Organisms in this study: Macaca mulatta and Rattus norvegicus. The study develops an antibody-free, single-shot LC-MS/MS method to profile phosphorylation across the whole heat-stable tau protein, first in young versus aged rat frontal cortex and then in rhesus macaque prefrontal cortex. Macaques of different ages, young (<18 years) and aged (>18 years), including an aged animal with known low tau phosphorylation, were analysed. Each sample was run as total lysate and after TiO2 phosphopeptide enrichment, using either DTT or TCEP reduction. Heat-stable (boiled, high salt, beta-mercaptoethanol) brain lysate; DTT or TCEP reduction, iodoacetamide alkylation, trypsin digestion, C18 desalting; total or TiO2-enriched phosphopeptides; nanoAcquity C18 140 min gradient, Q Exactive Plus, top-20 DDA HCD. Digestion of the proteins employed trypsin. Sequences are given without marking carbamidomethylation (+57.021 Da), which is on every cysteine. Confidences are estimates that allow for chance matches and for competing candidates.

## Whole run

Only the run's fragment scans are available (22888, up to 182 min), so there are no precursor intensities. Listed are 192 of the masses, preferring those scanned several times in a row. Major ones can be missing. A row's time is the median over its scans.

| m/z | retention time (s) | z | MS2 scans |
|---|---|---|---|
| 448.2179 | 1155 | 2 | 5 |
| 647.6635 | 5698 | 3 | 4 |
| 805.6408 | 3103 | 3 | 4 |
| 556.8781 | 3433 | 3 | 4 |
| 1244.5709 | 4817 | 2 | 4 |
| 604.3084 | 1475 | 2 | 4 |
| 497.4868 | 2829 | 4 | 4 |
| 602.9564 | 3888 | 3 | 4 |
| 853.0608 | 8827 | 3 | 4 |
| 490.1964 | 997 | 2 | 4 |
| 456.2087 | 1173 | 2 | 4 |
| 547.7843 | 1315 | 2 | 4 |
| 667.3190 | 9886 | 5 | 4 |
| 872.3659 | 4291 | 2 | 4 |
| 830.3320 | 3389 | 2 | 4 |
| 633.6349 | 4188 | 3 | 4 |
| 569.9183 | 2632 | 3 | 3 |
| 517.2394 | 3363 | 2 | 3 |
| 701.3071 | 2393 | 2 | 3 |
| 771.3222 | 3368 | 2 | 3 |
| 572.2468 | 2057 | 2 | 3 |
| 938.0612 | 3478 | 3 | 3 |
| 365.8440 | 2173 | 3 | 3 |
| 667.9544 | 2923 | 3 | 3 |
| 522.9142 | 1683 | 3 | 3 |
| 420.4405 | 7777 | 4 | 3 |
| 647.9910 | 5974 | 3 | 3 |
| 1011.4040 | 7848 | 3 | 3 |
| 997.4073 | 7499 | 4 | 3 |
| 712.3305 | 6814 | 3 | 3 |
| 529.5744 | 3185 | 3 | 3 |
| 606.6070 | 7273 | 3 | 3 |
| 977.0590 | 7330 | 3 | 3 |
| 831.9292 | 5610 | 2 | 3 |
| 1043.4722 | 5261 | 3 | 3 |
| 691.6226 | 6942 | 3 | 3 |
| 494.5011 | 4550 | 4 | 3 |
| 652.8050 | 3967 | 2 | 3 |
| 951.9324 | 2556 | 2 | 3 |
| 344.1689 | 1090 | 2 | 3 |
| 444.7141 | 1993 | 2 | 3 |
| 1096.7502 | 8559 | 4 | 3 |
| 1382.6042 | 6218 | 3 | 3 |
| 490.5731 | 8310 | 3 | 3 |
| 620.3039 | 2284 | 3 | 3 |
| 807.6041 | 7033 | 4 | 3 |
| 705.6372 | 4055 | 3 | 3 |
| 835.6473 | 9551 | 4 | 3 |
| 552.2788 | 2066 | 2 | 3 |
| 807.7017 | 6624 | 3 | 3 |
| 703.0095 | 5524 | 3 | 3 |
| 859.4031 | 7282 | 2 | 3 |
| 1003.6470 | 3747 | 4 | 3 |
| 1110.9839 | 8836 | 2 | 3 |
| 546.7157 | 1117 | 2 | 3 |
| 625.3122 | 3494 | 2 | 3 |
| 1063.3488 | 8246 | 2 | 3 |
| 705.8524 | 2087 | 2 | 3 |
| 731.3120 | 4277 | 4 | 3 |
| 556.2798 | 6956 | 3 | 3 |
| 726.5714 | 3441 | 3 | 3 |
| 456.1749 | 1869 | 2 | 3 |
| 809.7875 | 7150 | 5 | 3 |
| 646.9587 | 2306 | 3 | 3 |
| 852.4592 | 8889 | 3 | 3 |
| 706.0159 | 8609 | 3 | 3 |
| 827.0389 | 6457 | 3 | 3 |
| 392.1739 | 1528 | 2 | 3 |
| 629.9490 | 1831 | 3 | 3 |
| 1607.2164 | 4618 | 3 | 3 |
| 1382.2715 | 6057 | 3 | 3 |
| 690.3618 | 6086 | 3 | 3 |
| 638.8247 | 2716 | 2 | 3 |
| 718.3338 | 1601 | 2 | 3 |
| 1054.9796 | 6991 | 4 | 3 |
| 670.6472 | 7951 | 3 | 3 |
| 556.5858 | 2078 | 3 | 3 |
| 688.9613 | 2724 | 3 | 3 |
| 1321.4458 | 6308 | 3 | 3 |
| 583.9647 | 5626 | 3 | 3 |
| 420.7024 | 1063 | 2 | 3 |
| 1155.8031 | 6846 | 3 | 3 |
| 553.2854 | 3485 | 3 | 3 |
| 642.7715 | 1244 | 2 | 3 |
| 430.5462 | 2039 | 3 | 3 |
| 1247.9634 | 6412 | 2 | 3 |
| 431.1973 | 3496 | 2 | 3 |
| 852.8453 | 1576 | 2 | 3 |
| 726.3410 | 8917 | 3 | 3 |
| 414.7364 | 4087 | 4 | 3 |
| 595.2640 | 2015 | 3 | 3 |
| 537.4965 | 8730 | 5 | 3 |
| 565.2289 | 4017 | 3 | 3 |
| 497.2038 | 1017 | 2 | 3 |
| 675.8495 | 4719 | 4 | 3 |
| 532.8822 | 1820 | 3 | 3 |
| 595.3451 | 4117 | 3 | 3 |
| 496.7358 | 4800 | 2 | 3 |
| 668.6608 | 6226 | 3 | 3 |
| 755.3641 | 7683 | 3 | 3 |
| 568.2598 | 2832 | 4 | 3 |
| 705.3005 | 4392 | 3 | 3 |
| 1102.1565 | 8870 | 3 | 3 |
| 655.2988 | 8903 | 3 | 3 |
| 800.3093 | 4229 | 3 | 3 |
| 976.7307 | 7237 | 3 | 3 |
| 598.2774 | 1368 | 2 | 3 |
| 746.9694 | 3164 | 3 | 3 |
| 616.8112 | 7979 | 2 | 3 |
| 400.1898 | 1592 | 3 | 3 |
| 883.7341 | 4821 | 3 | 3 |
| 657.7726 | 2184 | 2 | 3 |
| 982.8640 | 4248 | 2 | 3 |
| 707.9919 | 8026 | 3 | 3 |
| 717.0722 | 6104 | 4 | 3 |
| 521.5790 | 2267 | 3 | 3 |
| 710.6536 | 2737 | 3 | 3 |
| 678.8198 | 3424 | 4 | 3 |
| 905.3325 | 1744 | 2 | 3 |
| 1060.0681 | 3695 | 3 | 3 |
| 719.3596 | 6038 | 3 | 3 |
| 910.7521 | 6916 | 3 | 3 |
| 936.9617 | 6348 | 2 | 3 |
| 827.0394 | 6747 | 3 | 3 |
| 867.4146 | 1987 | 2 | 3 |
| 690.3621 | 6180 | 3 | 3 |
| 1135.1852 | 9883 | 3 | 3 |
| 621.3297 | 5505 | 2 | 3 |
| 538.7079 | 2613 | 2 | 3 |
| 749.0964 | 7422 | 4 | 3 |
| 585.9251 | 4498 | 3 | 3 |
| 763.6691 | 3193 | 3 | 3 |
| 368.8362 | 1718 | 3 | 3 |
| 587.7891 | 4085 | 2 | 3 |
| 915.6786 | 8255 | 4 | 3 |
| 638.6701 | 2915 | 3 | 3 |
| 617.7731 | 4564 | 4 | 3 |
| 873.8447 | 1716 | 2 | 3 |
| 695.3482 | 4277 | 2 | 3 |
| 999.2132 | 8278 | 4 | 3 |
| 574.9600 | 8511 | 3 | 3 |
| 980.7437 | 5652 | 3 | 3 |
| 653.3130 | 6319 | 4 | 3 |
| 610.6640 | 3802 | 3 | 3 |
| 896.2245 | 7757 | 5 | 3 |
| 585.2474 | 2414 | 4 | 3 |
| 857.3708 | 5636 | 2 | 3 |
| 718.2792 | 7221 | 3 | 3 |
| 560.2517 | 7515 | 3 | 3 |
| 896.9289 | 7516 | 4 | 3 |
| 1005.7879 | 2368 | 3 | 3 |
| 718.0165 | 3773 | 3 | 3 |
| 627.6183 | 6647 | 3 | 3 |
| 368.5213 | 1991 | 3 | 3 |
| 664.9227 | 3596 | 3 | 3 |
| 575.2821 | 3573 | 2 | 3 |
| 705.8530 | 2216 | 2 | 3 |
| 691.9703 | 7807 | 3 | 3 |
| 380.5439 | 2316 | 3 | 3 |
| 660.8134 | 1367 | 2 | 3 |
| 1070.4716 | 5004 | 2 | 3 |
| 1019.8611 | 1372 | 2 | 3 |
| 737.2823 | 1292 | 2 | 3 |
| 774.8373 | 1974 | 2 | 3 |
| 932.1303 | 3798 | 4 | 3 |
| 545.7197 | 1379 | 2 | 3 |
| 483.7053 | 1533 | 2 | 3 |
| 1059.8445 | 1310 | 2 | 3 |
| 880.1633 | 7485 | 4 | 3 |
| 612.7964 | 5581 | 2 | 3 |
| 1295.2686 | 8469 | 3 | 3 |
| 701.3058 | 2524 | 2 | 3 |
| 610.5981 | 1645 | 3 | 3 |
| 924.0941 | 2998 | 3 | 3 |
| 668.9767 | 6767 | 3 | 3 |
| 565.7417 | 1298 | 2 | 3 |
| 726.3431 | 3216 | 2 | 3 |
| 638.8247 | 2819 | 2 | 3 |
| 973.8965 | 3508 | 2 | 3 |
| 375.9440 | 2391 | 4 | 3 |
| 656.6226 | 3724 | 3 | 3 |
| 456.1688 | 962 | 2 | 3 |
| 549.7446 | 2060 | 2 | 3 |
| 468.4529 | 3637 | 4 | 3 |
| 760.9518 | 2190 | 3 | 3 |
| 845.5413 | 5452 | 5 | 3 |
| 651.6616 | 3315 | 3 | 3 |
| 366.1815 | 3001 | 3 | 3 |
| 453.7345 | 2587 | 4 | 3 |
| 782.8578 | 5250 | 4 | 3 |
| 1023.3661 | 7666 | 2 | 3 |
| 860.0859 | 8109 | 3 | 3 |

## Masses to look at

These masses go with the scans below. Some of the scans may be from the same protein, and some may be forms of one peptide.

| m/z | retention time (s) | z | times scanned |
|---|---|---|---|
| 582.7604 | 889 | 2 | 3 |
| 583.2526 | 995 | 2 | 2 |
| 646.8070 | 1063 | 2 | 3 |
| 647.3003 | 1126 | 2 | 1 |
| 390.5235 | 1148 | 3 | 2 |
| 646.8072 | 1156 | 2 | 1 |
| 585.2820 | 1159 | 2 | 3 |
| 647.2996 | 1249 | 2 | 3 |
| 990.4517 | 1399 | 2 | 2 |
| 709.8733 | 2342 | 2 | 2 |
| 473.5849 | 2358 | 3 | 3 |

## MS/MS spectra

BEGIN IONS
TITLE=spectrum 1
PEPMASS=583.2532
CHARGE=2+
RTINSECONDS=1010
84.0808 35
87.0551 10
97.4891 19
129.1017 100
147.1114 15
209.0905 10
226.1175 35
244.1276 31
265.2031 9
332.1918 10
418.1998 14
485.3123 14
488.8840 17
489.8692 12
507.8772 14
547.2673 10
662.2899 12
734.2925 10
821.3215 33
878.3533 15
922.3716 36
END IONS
Ions assigned: y1 +K = 147.11, y3 +GQ = 332.19, y7 = 734.29, y8 +S = 821.32, y9 +T = 922.37, b2 +DK = 244.13, y1-H2O = 129.10, b2-H2O = 226.12, imm(K-NH3) = 84.08
First choice: DKTSGDN[+0.9840]DGQK
Confidence in the match: highly likely

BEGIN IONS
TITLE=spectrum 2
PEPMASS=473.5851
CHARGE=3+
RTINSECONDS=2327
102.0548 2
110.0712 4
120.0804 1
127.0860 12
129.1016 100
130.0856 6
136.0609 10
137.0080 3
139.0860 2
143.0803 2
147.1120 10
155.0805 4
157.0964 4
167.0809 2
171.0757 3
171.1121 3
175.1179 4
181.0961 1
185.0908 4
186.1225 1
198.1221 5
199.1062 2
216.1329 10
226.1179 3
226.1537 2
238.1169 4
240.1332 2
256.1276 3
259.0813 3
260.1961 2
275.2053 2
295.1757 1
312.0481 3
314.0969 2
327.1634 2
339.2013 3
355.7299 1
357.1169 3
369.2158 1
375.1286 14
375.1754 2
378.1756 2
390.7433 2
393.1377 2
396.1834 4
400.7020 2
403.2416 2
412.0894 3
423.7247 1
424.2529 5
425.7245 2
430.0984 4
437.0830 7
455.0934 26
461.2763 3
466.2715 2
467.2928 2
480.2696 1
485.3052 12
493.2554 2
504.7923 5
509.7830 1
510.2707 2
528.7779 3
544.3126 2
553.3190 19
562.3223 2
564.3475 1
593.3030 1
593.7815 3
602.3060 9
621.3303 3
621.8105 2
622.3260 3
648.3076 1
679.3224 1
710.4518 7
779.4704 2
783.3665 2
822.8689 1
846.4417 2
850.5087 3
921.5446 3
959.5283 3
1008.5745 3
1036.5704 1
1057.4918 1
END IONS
Ions assigned: y1 +K = 147.11, y2 +L = 260.20, y5 +PGA = 485.31, y7 +PK = 710.45, y7(2+) = 355.73, y12(2+) = 602.31, b2 +SK = 216.13, b3(2+) +P = 157.10, y1-H2O = 129.10, y1-NH3 = 130.09, y8-H3PO4 = 779.47, y9-H3PO4 = 850.51, y10-H3PO4 = 921.54, y10-H3PO4(2+) = 461.28, y11-H3PO4 = 1008.57, y11-H3PO4(2+) = 504.79, y12-H3PO4(2+) = 553.32, y12-H2O(2+) = 593.30, b2-H2O = 198.12, b2-NH3 = 199.11, b3-H2O = 295.18, internal-PGA = 226.12, internal-PSA-H2O = 238.12, internal-PSA = 256.13, internal-PSAA = 327.16, internal-PGAL = 339.20, internal-PKPGAL = 564.35
First choice: SKPSAAS[+79.9663]PKPGALK
Confidence in the match: almost certain

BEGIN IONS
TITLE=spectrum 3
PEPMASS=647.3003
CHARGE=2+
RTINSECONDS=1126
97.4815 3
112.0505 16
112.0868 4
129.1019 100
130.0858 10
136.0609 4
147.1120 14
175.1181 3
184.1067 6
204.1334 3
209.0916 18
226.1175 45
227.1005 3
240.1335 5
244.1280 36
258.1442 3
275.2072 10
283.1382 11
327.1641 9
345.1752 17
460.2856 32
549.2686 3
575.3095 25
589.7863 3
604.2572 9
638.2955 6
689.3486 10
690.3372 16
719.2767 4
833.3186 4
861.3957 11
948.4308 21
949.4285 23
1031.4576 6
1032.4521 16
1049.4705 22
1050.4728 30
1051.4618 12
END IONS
Against scan 1, this peptide measures about 128.09 Da heavier. Recurring here: that scan's b2 and y1. Shifted by that mass: that scan's y3 to 460.29 (y4 here), y8 to 949.43 (y9 here), y9 to 1050.47 (y10 here).
Ions assigned: y1 +K = 147.11, y2 +K = 275.21, y4 +GQ = 460.29, y5 +D = 575.31, y6 +N[+0.9840] = 690.34, y9 +SGD = 949.43, y10 +T = 1050.47, y11(2+) +K = 589.79, b2 +DK = 244.13, b3 +T = 345.18, b6 +SGD = 604.26, b7 +N[+0.9840] = 719.28, y1-H2O = 129.10, y1-NH3 = 130.09, y10-H2O = 1032.45, b2-H2O = 226.12, b2-NH3 = 227.10, b3-H2O = 327.16, p-H2O(2+) = 638.30
First choice: DKTSGDN[+0.9840]DGQKK
Confidence in the match: more likely than not
Lower-ranked matches: DKTSGDNDGQKK selected as M+1 - less likely
Either deamidation, or the instrument picked a heavier isotope.

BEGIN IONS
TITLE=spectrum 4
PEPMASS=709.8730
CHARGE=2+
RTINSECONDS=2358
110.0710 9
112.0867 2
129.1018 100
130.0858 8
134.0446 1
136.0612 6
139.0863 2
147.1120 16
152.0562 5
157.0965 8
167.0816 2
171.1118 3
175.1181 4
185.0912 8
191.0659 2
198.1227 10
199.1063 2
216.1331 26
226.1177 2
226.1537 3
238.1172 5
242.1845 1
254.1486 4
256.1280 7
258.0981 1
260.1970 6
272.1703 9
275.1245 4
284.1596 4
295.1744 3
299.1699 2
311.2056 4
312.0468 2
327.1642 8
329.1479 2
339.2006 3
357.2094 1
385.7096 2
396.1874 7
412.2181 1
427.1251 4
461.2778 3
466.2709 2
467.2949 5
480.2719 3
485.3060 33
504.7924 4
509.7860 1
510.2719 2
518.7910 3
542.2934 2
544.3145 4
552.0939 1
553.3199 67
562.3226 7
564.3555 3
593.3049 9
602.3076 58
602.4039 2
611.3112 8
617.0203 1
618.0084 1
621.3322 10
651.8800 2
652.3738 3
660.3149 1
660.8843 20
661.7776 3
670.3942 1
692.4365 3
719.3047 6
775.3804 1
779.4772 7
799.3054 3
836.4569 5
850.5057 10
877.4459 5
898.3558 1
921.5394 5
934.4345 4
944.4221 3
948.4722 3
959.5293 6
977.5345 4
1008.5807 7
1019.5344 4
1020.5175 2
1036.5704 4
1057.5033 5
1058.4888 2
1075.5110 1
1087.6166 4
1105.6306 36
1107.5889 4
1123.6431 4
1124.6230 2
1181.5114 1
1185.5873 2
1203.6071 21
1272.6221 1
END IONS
Same neutral mass as scan 2, in a different charge state. The peaks in common include that scan's b2, y1, y2, y5 and y12(2+).
Ions assigned: y1 +K = 147.11, y2 +L = 260.20, y5 +PGA = 485.31, y8 +S[+79.9663]PK = 877.45, y10 +AA = 1019.53, y10(2+) = 510.27, y12 +PS = 1203.61, y12(2+) = 602.31, b2 +SK = 216.13, b6 = 542.29, b9 +S[+79.9663]PK = 934.43, b13 = 1272.62, y1-H2O = 129.10, y1-NH3 = 130.09, y2-H2O = 242.18, y8-H3PO4 = 779.48, y9-H3PO4 = 850.51, y10-H3PO4 = 921.54, y10-H3PO4(2+) = 461.28, y11-H3PO4 = 1008.58, y11-H3PO4(2+) = 504.79, y12-H3PO4 = 1105.63, y12-H2O = 1185.59, y12-H3PO4(2+) = 553.32, y12-H2O(2+) = 593.30, b2-H2O = 198.12, b2-NH3 = 199.11, b3-H2O = 295.17, b7-H3PO4 = 611.31, b9-H3PO4 = 836.46, p-H3PO4(2+) = 660.88, internal-PS-CO = 157.10, internal-PS-H2O = 167.08, internal-PS = 185.09, internal-PGA = 226.12, internal-KP = 226.15, internal-PSA-H2O = 238.12, internal-PSA = 256.13, internal-PSAA = 327.16, internal-PGAL = 339.20
First choice: SKPSAAS[+79.9663]PKPGALK
Confidence in the match: almost certain

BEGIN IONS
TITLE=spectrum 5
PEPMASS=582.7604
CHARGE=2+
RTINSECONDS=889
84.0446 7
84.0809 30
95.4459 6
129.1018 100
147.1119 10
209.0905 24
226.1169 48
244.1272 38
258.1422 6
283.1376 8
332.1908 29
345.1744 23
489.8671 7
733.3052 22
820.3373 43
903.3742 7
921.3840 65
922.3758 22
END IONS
Against scan 1, this peptide measures about 0.99 Da lighter. The peaks in common include that scan's b2, y1 and y3. Moved by the same mass: scan 1's y7 to 733.31, y8 to 820.34, y9 to 921.38.
Ions assigned: y1 +K = 147.11, y3 +GQ = 332.19, y7 = 733.31, y8 +S = 820.34, y9 +T = 921.38, b2 +DK = 244.13, b3 +T = 345.17, y1-H2O = 129.10, y2-NH3 = 258.14, y9-H2O = 903.37, b2-H2O = 226.12, imm(Q-NH3) = 84.04, imm(K-NH3) = 84.08
First choice: DKTSGDNDGQK
Confidence in the match: almost certain

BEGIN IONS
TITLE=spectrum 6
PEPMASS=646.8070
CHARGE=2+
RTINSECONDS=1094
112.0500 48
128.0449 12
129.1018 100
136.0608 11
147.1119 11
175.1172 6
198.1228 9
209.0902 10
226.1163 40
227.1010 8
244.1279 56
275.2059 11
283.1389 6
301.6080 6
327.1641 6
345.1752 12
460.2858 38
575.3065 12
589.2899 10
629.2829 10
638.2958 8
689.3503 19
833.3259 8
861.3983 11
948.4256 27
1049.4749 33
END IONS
Compared with scan 5, this peptide measures about 128.09 Da heavier. Recurring here: scan 5's b2, b3 and y1. Shifted by that mass: that scan's y3 to 460.29 (y4 here), y7 to 861.40 (y8 here), y8 to 948.43 (y9 here), y9 to 1049.47 (y10 here).
Ions assigned: y1 +K = 147.11, y2 +K = 275.21, y4 +GQ = 460.29, y5 +D = 575.31, y6 +N = 689.35, y8 +GD = 861.40, y9 +S = 948.43, y10 +T = 1049.47, y11(2+) +K = 589.29, b2 +DK = 244.13, b3 +T = 345.18, b8 = 833.33, y1-H2O = 129.10, b2-H2O = 226.12, b2-NH3 = 227.10, b3-H2O = 327.16, p-NH3(2+) = 638.30
First choice: DKTSGDNDGQKK
Confidence in the match: almost certain

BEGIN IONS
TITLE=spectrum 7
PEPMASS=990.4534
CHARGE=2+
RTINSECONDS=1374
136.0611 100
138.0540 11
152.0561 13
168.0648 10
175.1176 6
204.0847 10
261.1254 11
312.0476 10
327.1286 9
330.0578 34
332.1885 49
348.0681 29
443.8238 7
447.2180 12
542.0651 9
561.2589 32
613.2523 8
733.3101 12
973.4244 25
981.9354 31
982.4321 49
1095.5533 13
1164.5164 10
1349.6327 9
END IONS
Ions assigned: y3 +GQK = 332.19, y4 +D = 447.22, y5 +N = 561.26, y7 +GD = 733.31, y11 = 1164.52, y13 +GK = 1349.63, b4-NH3 = 327.13, b7-H2O = 613.25, p-NH3(2+) = 981.94, p-NH3(2+)+i = 982.43
First choice: QSAGATN[+0.9840]GKDKTSGDNDGQK
Confidence in the match: about even
Lower-ranked matches: QSAGATNGKDKTSGDNDGQK selected as M+1 - about even
Either deamidation, or the instrument picked a heavier isotope.

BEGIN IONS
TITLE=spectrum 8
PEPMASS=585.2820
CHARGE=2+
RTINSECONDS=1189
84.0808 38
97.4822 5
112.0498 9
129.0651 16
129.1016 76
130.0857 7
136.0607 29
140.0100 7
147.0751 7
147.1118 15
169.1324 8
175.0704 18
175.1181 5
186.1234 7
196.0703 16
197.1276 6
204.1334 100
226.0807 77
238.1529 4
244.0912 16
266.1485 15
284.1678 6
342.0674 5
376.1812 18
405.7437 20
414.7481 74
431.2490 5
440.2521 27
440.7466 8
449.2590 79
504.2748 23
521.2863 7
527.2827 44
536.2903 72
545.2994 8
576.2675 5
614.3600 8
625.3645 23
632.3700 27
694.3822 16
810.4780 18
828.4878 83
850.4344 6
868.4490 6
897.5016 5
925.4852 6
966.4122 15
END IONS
Ions assigned: y1 +K = 147.11, y2 +G = 204.13, y4 +GD = 376.18, y5 +K = 504.27, y6 +K = 632.37, y8 +PV = 828.49, y8(2+) = 414.75, b2 +SS = 175.07, b3 +S[+79.9663] = 342.07, y1-H2O = 129.10, y1-NH3 = 130.09, y2-H2O = 186.12, y6-H2O = 614.36, y8-H2O = 810.48, y8-H2O(2+) = 405.74, y9-H3PO4 = 897.50, y9-H3PO4(2+) = 449.26, b3-H3PO4 = 244.09, b9-H3PO4 = 868.45, a2 = 147.08, p-H3PO4(2+) = 536.29, p-H2O(2+) = 576.27, internal-PV-CO = 169.13, internal-PV = 197.13, internal-PVKKGD = 625.36, imm(K-NH3) = 84.08
First choice: SSS[+79.9663]PVKKGDGK
Confidence in the match: almost certain

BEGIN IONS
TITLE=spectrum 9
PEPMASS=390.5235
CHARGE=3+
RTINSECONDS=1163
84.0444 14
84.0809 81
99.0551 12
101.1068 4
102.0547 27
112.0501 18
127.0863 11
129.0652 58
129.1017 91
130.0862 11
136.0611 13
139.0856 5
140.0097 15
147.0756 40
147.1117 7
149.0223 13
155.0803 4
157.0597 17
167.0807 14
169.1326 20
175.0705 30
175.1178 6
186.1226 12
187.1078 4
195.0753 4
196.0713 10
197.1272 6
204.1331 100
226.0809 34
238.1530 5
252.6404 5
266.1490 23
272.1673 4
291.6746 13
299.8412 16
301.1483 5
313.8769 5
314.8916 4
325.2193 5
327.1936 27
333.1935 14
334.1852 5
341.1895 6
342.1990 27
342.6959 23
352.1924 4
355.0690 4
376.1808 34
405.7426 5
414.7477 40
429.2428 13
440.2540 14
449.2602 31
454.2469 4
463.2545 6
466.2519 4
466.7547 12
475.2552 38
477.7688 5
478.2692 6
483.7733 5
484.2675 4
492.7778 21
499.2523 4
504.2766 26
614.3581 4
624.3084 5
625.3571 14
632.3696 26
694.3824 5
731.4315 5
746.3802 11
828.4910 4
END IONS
Same neutral mass as scan 8, in a different charge state and at about the same time. Shared peaks include scan 8's b2, y1, y2, y4, y5, y6, y8 and y8(2+).
Ions assigned: y1 +K = 147.11, y2 +G = 204.13, y4 +GD = 376.18, y5 +K = 504.28, y5(2+) = 252.64, y6 +K = 632.37, y7 +V = 731.43, y8 +P = 828.49, y8(2+) = 414.75, b2 +SS = 175.07, y1-H2O = 129.10, y1-NH3 = 130.09, y2-H2O = 186.12, y2-NH3 = 187.11, y3-H2O = 301.15, y6-H2O = 614.36, y8-H2O(2+) = 405.74, y9-H3PO4(2+) = 449.26, y10-H3PO4(2+) = 492.78, b2-H2O = 157.06, a2 = 147.08, internal-PVK = 325.22, internal-KKGD = 429.24, imm(K-NH3) = 84.08, imm(K) = 101.11
First choice: SSS[+79.9663]PVKKGDGK
Confidence in the match: almost certain

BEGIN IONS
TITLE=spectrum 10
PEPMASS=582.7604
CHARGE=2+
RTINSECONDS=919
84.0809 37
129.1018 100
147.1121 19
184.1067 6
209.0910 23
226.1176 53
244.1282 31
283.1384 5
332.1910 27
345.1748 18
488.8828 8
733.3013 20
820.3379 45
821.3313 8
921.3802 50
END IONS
Same precursor as scan 5. Recurring here: that scan's b2, b3, y1, y3, y7, y8 and y9.
Ions assigned: y1 +K = 147.11, y3 +GQ = 332.19, y7 = 733.30, y8 +S = 820.34, y9 +T = 921.38, b2 +DK = 244.13, b3 +T = 345.17, y1-H2O = 129.10, b2-H2O = 226.12, imm(K-NH3) = 84.08
First choice: DKTSGDNDGQK
Confidence in the match: almost certain

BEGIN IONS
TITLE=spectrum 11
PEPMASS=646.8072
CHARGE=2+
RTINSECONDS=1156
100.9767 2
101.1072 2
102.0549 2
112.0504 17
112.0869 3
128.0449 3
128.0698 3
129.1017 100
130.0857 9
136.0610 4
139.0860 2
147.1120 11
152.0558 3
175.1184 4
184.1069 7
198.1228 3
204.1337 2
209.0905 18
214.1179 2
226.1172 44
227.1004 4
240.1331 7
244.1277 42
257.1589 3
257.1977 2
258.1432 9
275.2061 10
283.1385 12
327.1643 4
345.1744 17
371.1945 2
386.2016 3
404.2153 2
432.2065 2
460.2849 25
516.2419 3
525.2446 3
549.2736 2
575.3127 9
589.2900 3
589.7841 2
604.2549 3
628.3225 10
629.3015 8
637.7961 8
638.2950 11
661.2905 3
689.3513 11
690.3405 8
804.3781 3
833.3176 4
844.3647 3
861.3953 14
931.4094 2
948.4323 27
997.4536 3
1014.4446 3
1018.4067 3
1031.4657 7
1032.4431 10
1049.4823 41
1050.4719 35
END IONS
The same precursor as scan 6. Shared peaks include that scan's y2, y4, y5, y6, y8, y9, y10 and y11(2+).
Ions assigned: y1 +K = 147.11, y2 +K = 275.21, y4 +GQ = 460.28, y5 +D = 575.31, y6 +N = 689.35, y7 +D = 804.38, y8 +G = 861.40, y9 +S = 948.43, y10 +T = 1049.48, y10(2+) = 525.24, y11(2+) +K = 589.29, b2 +DK = 244.13, b3 +T = 345.17, b4 +S = 432.21, b6 +GD = 604.25, b8 +ND = 833.32, b10 +GQ = 1018.41, y1-H2O = 129.10, y1-NH3 = 130.09, y2-H2O = 257.20, y8-NH3 = 844.36, y9-NH3 = 931.41, y10-H2O = 1031.47, y10-NH3 = 1032.44, y10-H2O(2+) = 516.24, b2-H2O = 226.12, b2-NH3 = 227.10, b3-H2O = 327.16, p-H2O(2+) = 637.80, p-NH3(2+) = 638.30, internal-QK = 257.16, imm(K) = 101.11
First choice: DKTSGDNDGQKK
Confidence in the match: almost certain

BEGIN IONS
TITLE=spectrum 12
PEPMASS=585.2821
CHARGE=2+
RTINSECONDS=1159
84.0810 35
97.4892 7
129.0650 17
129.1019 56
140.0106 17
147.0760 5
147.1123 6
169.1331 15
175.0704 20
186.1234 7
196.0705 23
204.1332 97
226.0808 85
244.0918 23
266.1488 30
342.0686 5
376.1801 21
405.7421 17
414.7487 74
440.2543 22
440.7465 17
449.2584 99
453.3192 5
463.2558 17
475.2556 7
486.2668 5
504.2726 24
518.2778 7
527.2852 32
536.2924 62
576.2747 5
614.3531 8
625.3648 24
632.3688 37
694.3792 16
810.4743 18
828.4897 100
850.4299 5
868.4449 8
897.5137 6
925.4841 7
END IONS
The same precursor as scan 8. Shared peaks include that scan's b3, y1, y2, y4, y5, y6, y8 and y8(2+).
Ions assigned: y1 +K = 147.11, y2 +G = 204.13, y4 +GD = 376.18, y5 +K = 504.27, y6 +K = 632.37, y8 +PV = 828.49, y8(2+) = 414.75, b2 +SS = 175.07, b3 +S[+79.9663] = 342.07, y1-H2O = 129.10, y2-H2O = 186.12, y5-H2O = 486.27, y6-H2O = 614.35, y8-H2O = 810.47, y8-H2O(2+) = 405.74, y9-H3PO4 = 897.51, y9-H3PO4(2+) = 449.26, b3-H3PO4 = 244.09, b9-H3PO4 = 868.44, a2 = 147.08, p-H3PO4(2+) = 536.29, p-H2O(2+) = 576.27, internal-PVKK = 453.32, internal-PVKKGD = 625.36, imm(K-NH3) = 84.08
First choice: SSS[+79.9663]PVKKGDGK
Confidence in the match: almost certain

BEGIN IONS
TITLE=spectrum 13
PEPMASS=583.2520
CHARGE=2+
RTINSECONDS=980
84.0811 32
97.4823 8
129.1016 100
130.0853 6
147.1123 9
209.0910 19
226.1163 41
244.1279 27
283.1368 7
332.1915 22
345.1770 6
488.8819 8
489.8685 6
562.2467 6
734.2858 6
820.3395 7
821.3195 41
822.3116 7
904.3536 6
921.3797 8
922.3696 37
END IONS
Same precursor as scan 1. Recurring here: that scan's b2, y1, y3, y7, y8 and y9.
Ions assigned: y1 +K = 147.11, y3 +GQ = 332.19, y5 +N[+0.9840]D = 562.25, y7 +GD = 734.29, y8 +S = 821.32, y9 +T = 922.37, b2 +DK = 244.13, b3 +T = 345.18, y1-H2O = 129.10, y1-NH3 = 130.09, y9-H2O = 904.35, b2-H2O = 226.12, imm(K-NH3) = 84.08
First choice: DKTSGDN[+0.9840]DGQK
Confidence in the match: highly likely

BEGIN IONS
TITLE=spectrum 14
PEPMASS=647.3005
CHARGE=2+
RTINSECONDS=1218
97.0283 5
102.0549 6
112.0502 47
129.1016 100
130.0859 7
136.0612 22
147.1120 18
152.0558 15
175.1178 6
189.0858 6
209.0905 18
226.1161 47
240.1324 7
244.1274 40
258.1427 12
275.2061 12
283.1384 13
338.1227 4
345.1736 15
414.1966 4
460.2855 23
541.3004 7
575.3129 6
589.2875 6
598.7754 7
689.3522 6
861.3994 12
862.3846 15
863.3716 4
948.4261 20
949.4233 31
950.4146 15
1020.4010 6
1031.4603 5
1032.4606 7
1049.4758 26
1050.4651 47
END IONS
Ions assigned: y1 +K = 147.11, y2 +K = 275.21, y4 +GQ = 460.29, y5 +D = 575.31, y6 +N = 689.35, y8 +GD = 861.40, y9 +S = 948.43, y10 +T = 1049.48, y11(2+) +K = 589.29, b2 +DK = 244.13, b3 +T = 345.17, y1-H2O = 129.10, y1-NH3 = 130.09, y10-H2O = 1031.46, y10-NH3 = 1032.46, b2-H2O = 226.12, b4-H2O = 414.20, y9+i = 949.42
First choice: DKTSGDNDGQKK selected as M+1
Confidence in the match: about even
Lower-ranked matches: DKTSGDN[+0.9840]DGQKK - less likely
Either deamidation, or the instrument picked a heavier isotope.

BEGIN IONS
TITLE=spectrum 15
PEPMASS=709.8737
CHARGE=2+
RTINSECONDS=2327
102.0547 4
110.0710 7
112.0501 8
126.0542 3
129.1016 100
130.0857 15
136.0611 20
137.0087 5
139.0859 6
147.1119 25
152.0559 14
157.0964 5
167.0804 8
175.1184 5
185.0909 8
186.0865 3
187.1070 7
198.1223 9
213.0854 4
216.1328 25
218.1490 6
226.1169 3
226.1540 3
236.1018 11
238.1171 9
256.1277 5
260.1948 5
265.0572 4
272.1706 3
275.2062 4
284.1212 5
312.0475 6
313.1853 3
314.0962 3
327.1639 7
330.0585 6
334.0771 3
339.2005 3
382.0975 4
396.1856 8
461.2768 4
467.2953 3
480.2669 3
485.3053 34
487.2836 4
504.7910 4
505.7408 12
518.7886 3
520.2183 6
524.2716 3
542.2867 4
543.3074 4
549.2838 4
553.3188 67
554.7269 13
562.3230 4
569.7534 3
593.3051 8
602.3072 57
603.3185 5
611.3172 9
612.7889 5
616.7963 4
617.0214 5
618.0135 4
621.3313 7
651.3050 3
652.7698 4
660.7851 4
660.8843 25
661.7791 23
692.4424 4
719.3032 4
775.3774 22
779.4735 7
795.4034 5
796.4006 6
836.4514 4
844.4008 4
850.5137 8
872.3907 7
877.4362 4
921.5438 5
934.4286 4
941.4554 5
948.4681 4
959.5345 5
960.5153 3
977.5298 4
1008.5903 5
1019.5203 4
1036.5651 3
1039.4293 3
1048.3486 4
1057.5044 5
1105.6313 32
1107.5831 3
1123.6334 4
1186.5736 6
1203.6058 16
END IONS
Same neutral mass as scan 2, at another charge and at about the same time. The peaks in common include scan 2's b2, y1, y2, y5 and y12(2+).
Ions assigned: y1 +K = 147.11, y2 +L = 260.19, y5 +PGA = 485.31, y10 = 1019.52, y12 +PS = 1203.61, y12(2+) = 602.31, b2 +SK = 216.13, b3 +P = 313.19, b6 +SAA = 542.29, b9 +S[+79.9663]PK = 934.43, y1-H2O = 129.10, y1-NH3 = 130.09, y8-H3PO4 = 779.47, y9-H3PO4 = 850.51, y10-H3PO4 = 921.54, y10-H3PO4(2+) = 461.28, y11-H3PO4(2+) = 504.79, y12-H3PO4 = 1105.63, y12-NH3 = 1186.57, y12-H3PO4(2+) = 553.32, y12-H2O(2+) = 593.31, b2-H2O = 198.12, b7-H3PO4 = 611.32, b9-H3PO4 = 836.45, p-H3PO4(2+) = 660.88, internal-PS-CO = 157.10, internal-PS-H2O = 167.08, internal-PS = 185.09, internal-PGA = 226.12, internal-KP = 226.15, internal-PSA-H2O = 238.12, internal-PSA = 256.13, internal-S[+79.9663]P = 265.06, internal-PSAA = 327.16, internal-PGAL = 339.20
First choice: SKPSAAS[+79.9663]PKPGALK
Confidence in the match: almost certain

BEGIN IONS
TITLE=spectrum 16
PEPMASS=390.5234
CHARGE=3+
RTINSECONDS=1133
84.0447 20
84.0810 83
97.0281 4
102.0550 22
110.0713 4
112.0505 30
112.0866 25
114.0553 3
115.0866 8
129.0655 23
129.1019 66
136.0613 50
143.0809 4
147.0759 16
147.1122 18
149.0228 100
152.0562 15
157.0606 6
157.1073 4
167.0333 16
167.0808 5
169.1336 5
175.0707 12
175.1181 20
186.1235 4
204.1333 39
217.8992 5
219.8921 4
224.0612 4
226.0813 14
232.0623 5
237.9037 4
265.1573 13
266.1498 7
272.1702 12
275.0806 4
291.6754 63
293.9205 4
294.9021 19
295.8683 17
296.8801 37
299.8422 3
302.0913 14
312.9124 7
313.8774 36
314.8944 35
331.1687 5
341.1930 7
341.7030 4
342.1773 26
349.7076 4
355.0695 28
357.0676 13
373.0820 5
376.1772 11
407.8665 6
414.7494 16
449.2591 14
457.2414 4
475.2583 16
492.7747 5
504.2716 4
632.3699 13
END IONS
Same precursor as scan 9. Shared peaks include scan 9's b2, y1, y2, y4, y5, y6 and y8(2+).
Ions assigned: y1 +K = 147.11, y2 +G = 204.13, y4 +GD = 376.18, y5 +K = 504.27, y6 +K = 632.37, y8(2+) +PV = 414.75, b2 +SS = 175.07, y1-H2O = 129.10, y2-H2O = 186.12, y9-H3PO4(2+) = 449.26, y10-H3PO4(2+) = 492.77, b2-H2O = 157.06, a2 = 147.08, imm(K-NH3) = 84.08
First choice: SSS[+79.9663]PVKKGDGK
Confidence in the match: highly likely

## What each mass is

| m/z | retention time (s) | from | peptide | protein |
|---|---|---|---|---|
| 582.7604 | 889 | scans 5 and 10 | DKTSGDNDGQK | Pcp4 |
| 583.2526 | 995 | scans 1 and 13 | DKTSGDN[+0.9840]DGQK | Pcp4 |
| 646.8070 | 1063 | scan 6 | DKTSGDNDGQKK | Pcp4 |
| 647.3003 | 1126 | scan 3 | DKTSGDN[+0.9840]DGQKK (uncertain) | Pcp4 |
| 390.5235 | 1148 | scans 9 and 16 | SSS[+79.9663]PVKKGDGK | Map1b |
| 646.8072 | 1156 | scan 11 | DKTSGDNDGQKK | Pcp4 |
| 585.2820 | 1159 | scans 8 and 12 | SSS[+79.9663]PVKKGDGK | Map1b |
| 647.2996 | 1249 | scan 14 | DKTSGDNDGQKK selected as M+1 (uncertain) | Pcp4, if the peptide is right |
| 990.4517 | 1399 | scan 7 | QSAGATN[+0.9840]GKDKTSGDNDGQK (uncertain) | Pcp4 |
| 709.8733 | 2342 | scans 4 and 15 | SKPSAAS[+79.9663]PKPGALK | Map1b |
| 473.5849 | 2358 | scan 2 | SKPSAAS[+79.9663]PKPGALK | Map1b |

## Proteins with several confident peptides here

- Scans 1, 3, 5, 6, 7, 10, 11 and 13: 3 peptides of Calmodulin regulator protein PCP4 (Pcp4, P63055, Rattus norvegicus). These scans cover residues 5-25 of its 62 residues. Scan 14 may belong here too.
- Scans 2, 4, 8, 9, 12, 15 and 16: 2 peptides of Microtubule-associated protein 1B (Map1b, P15205, Rattus norvegicus). These scans cover residues 2247-2271 of its 2461 residues.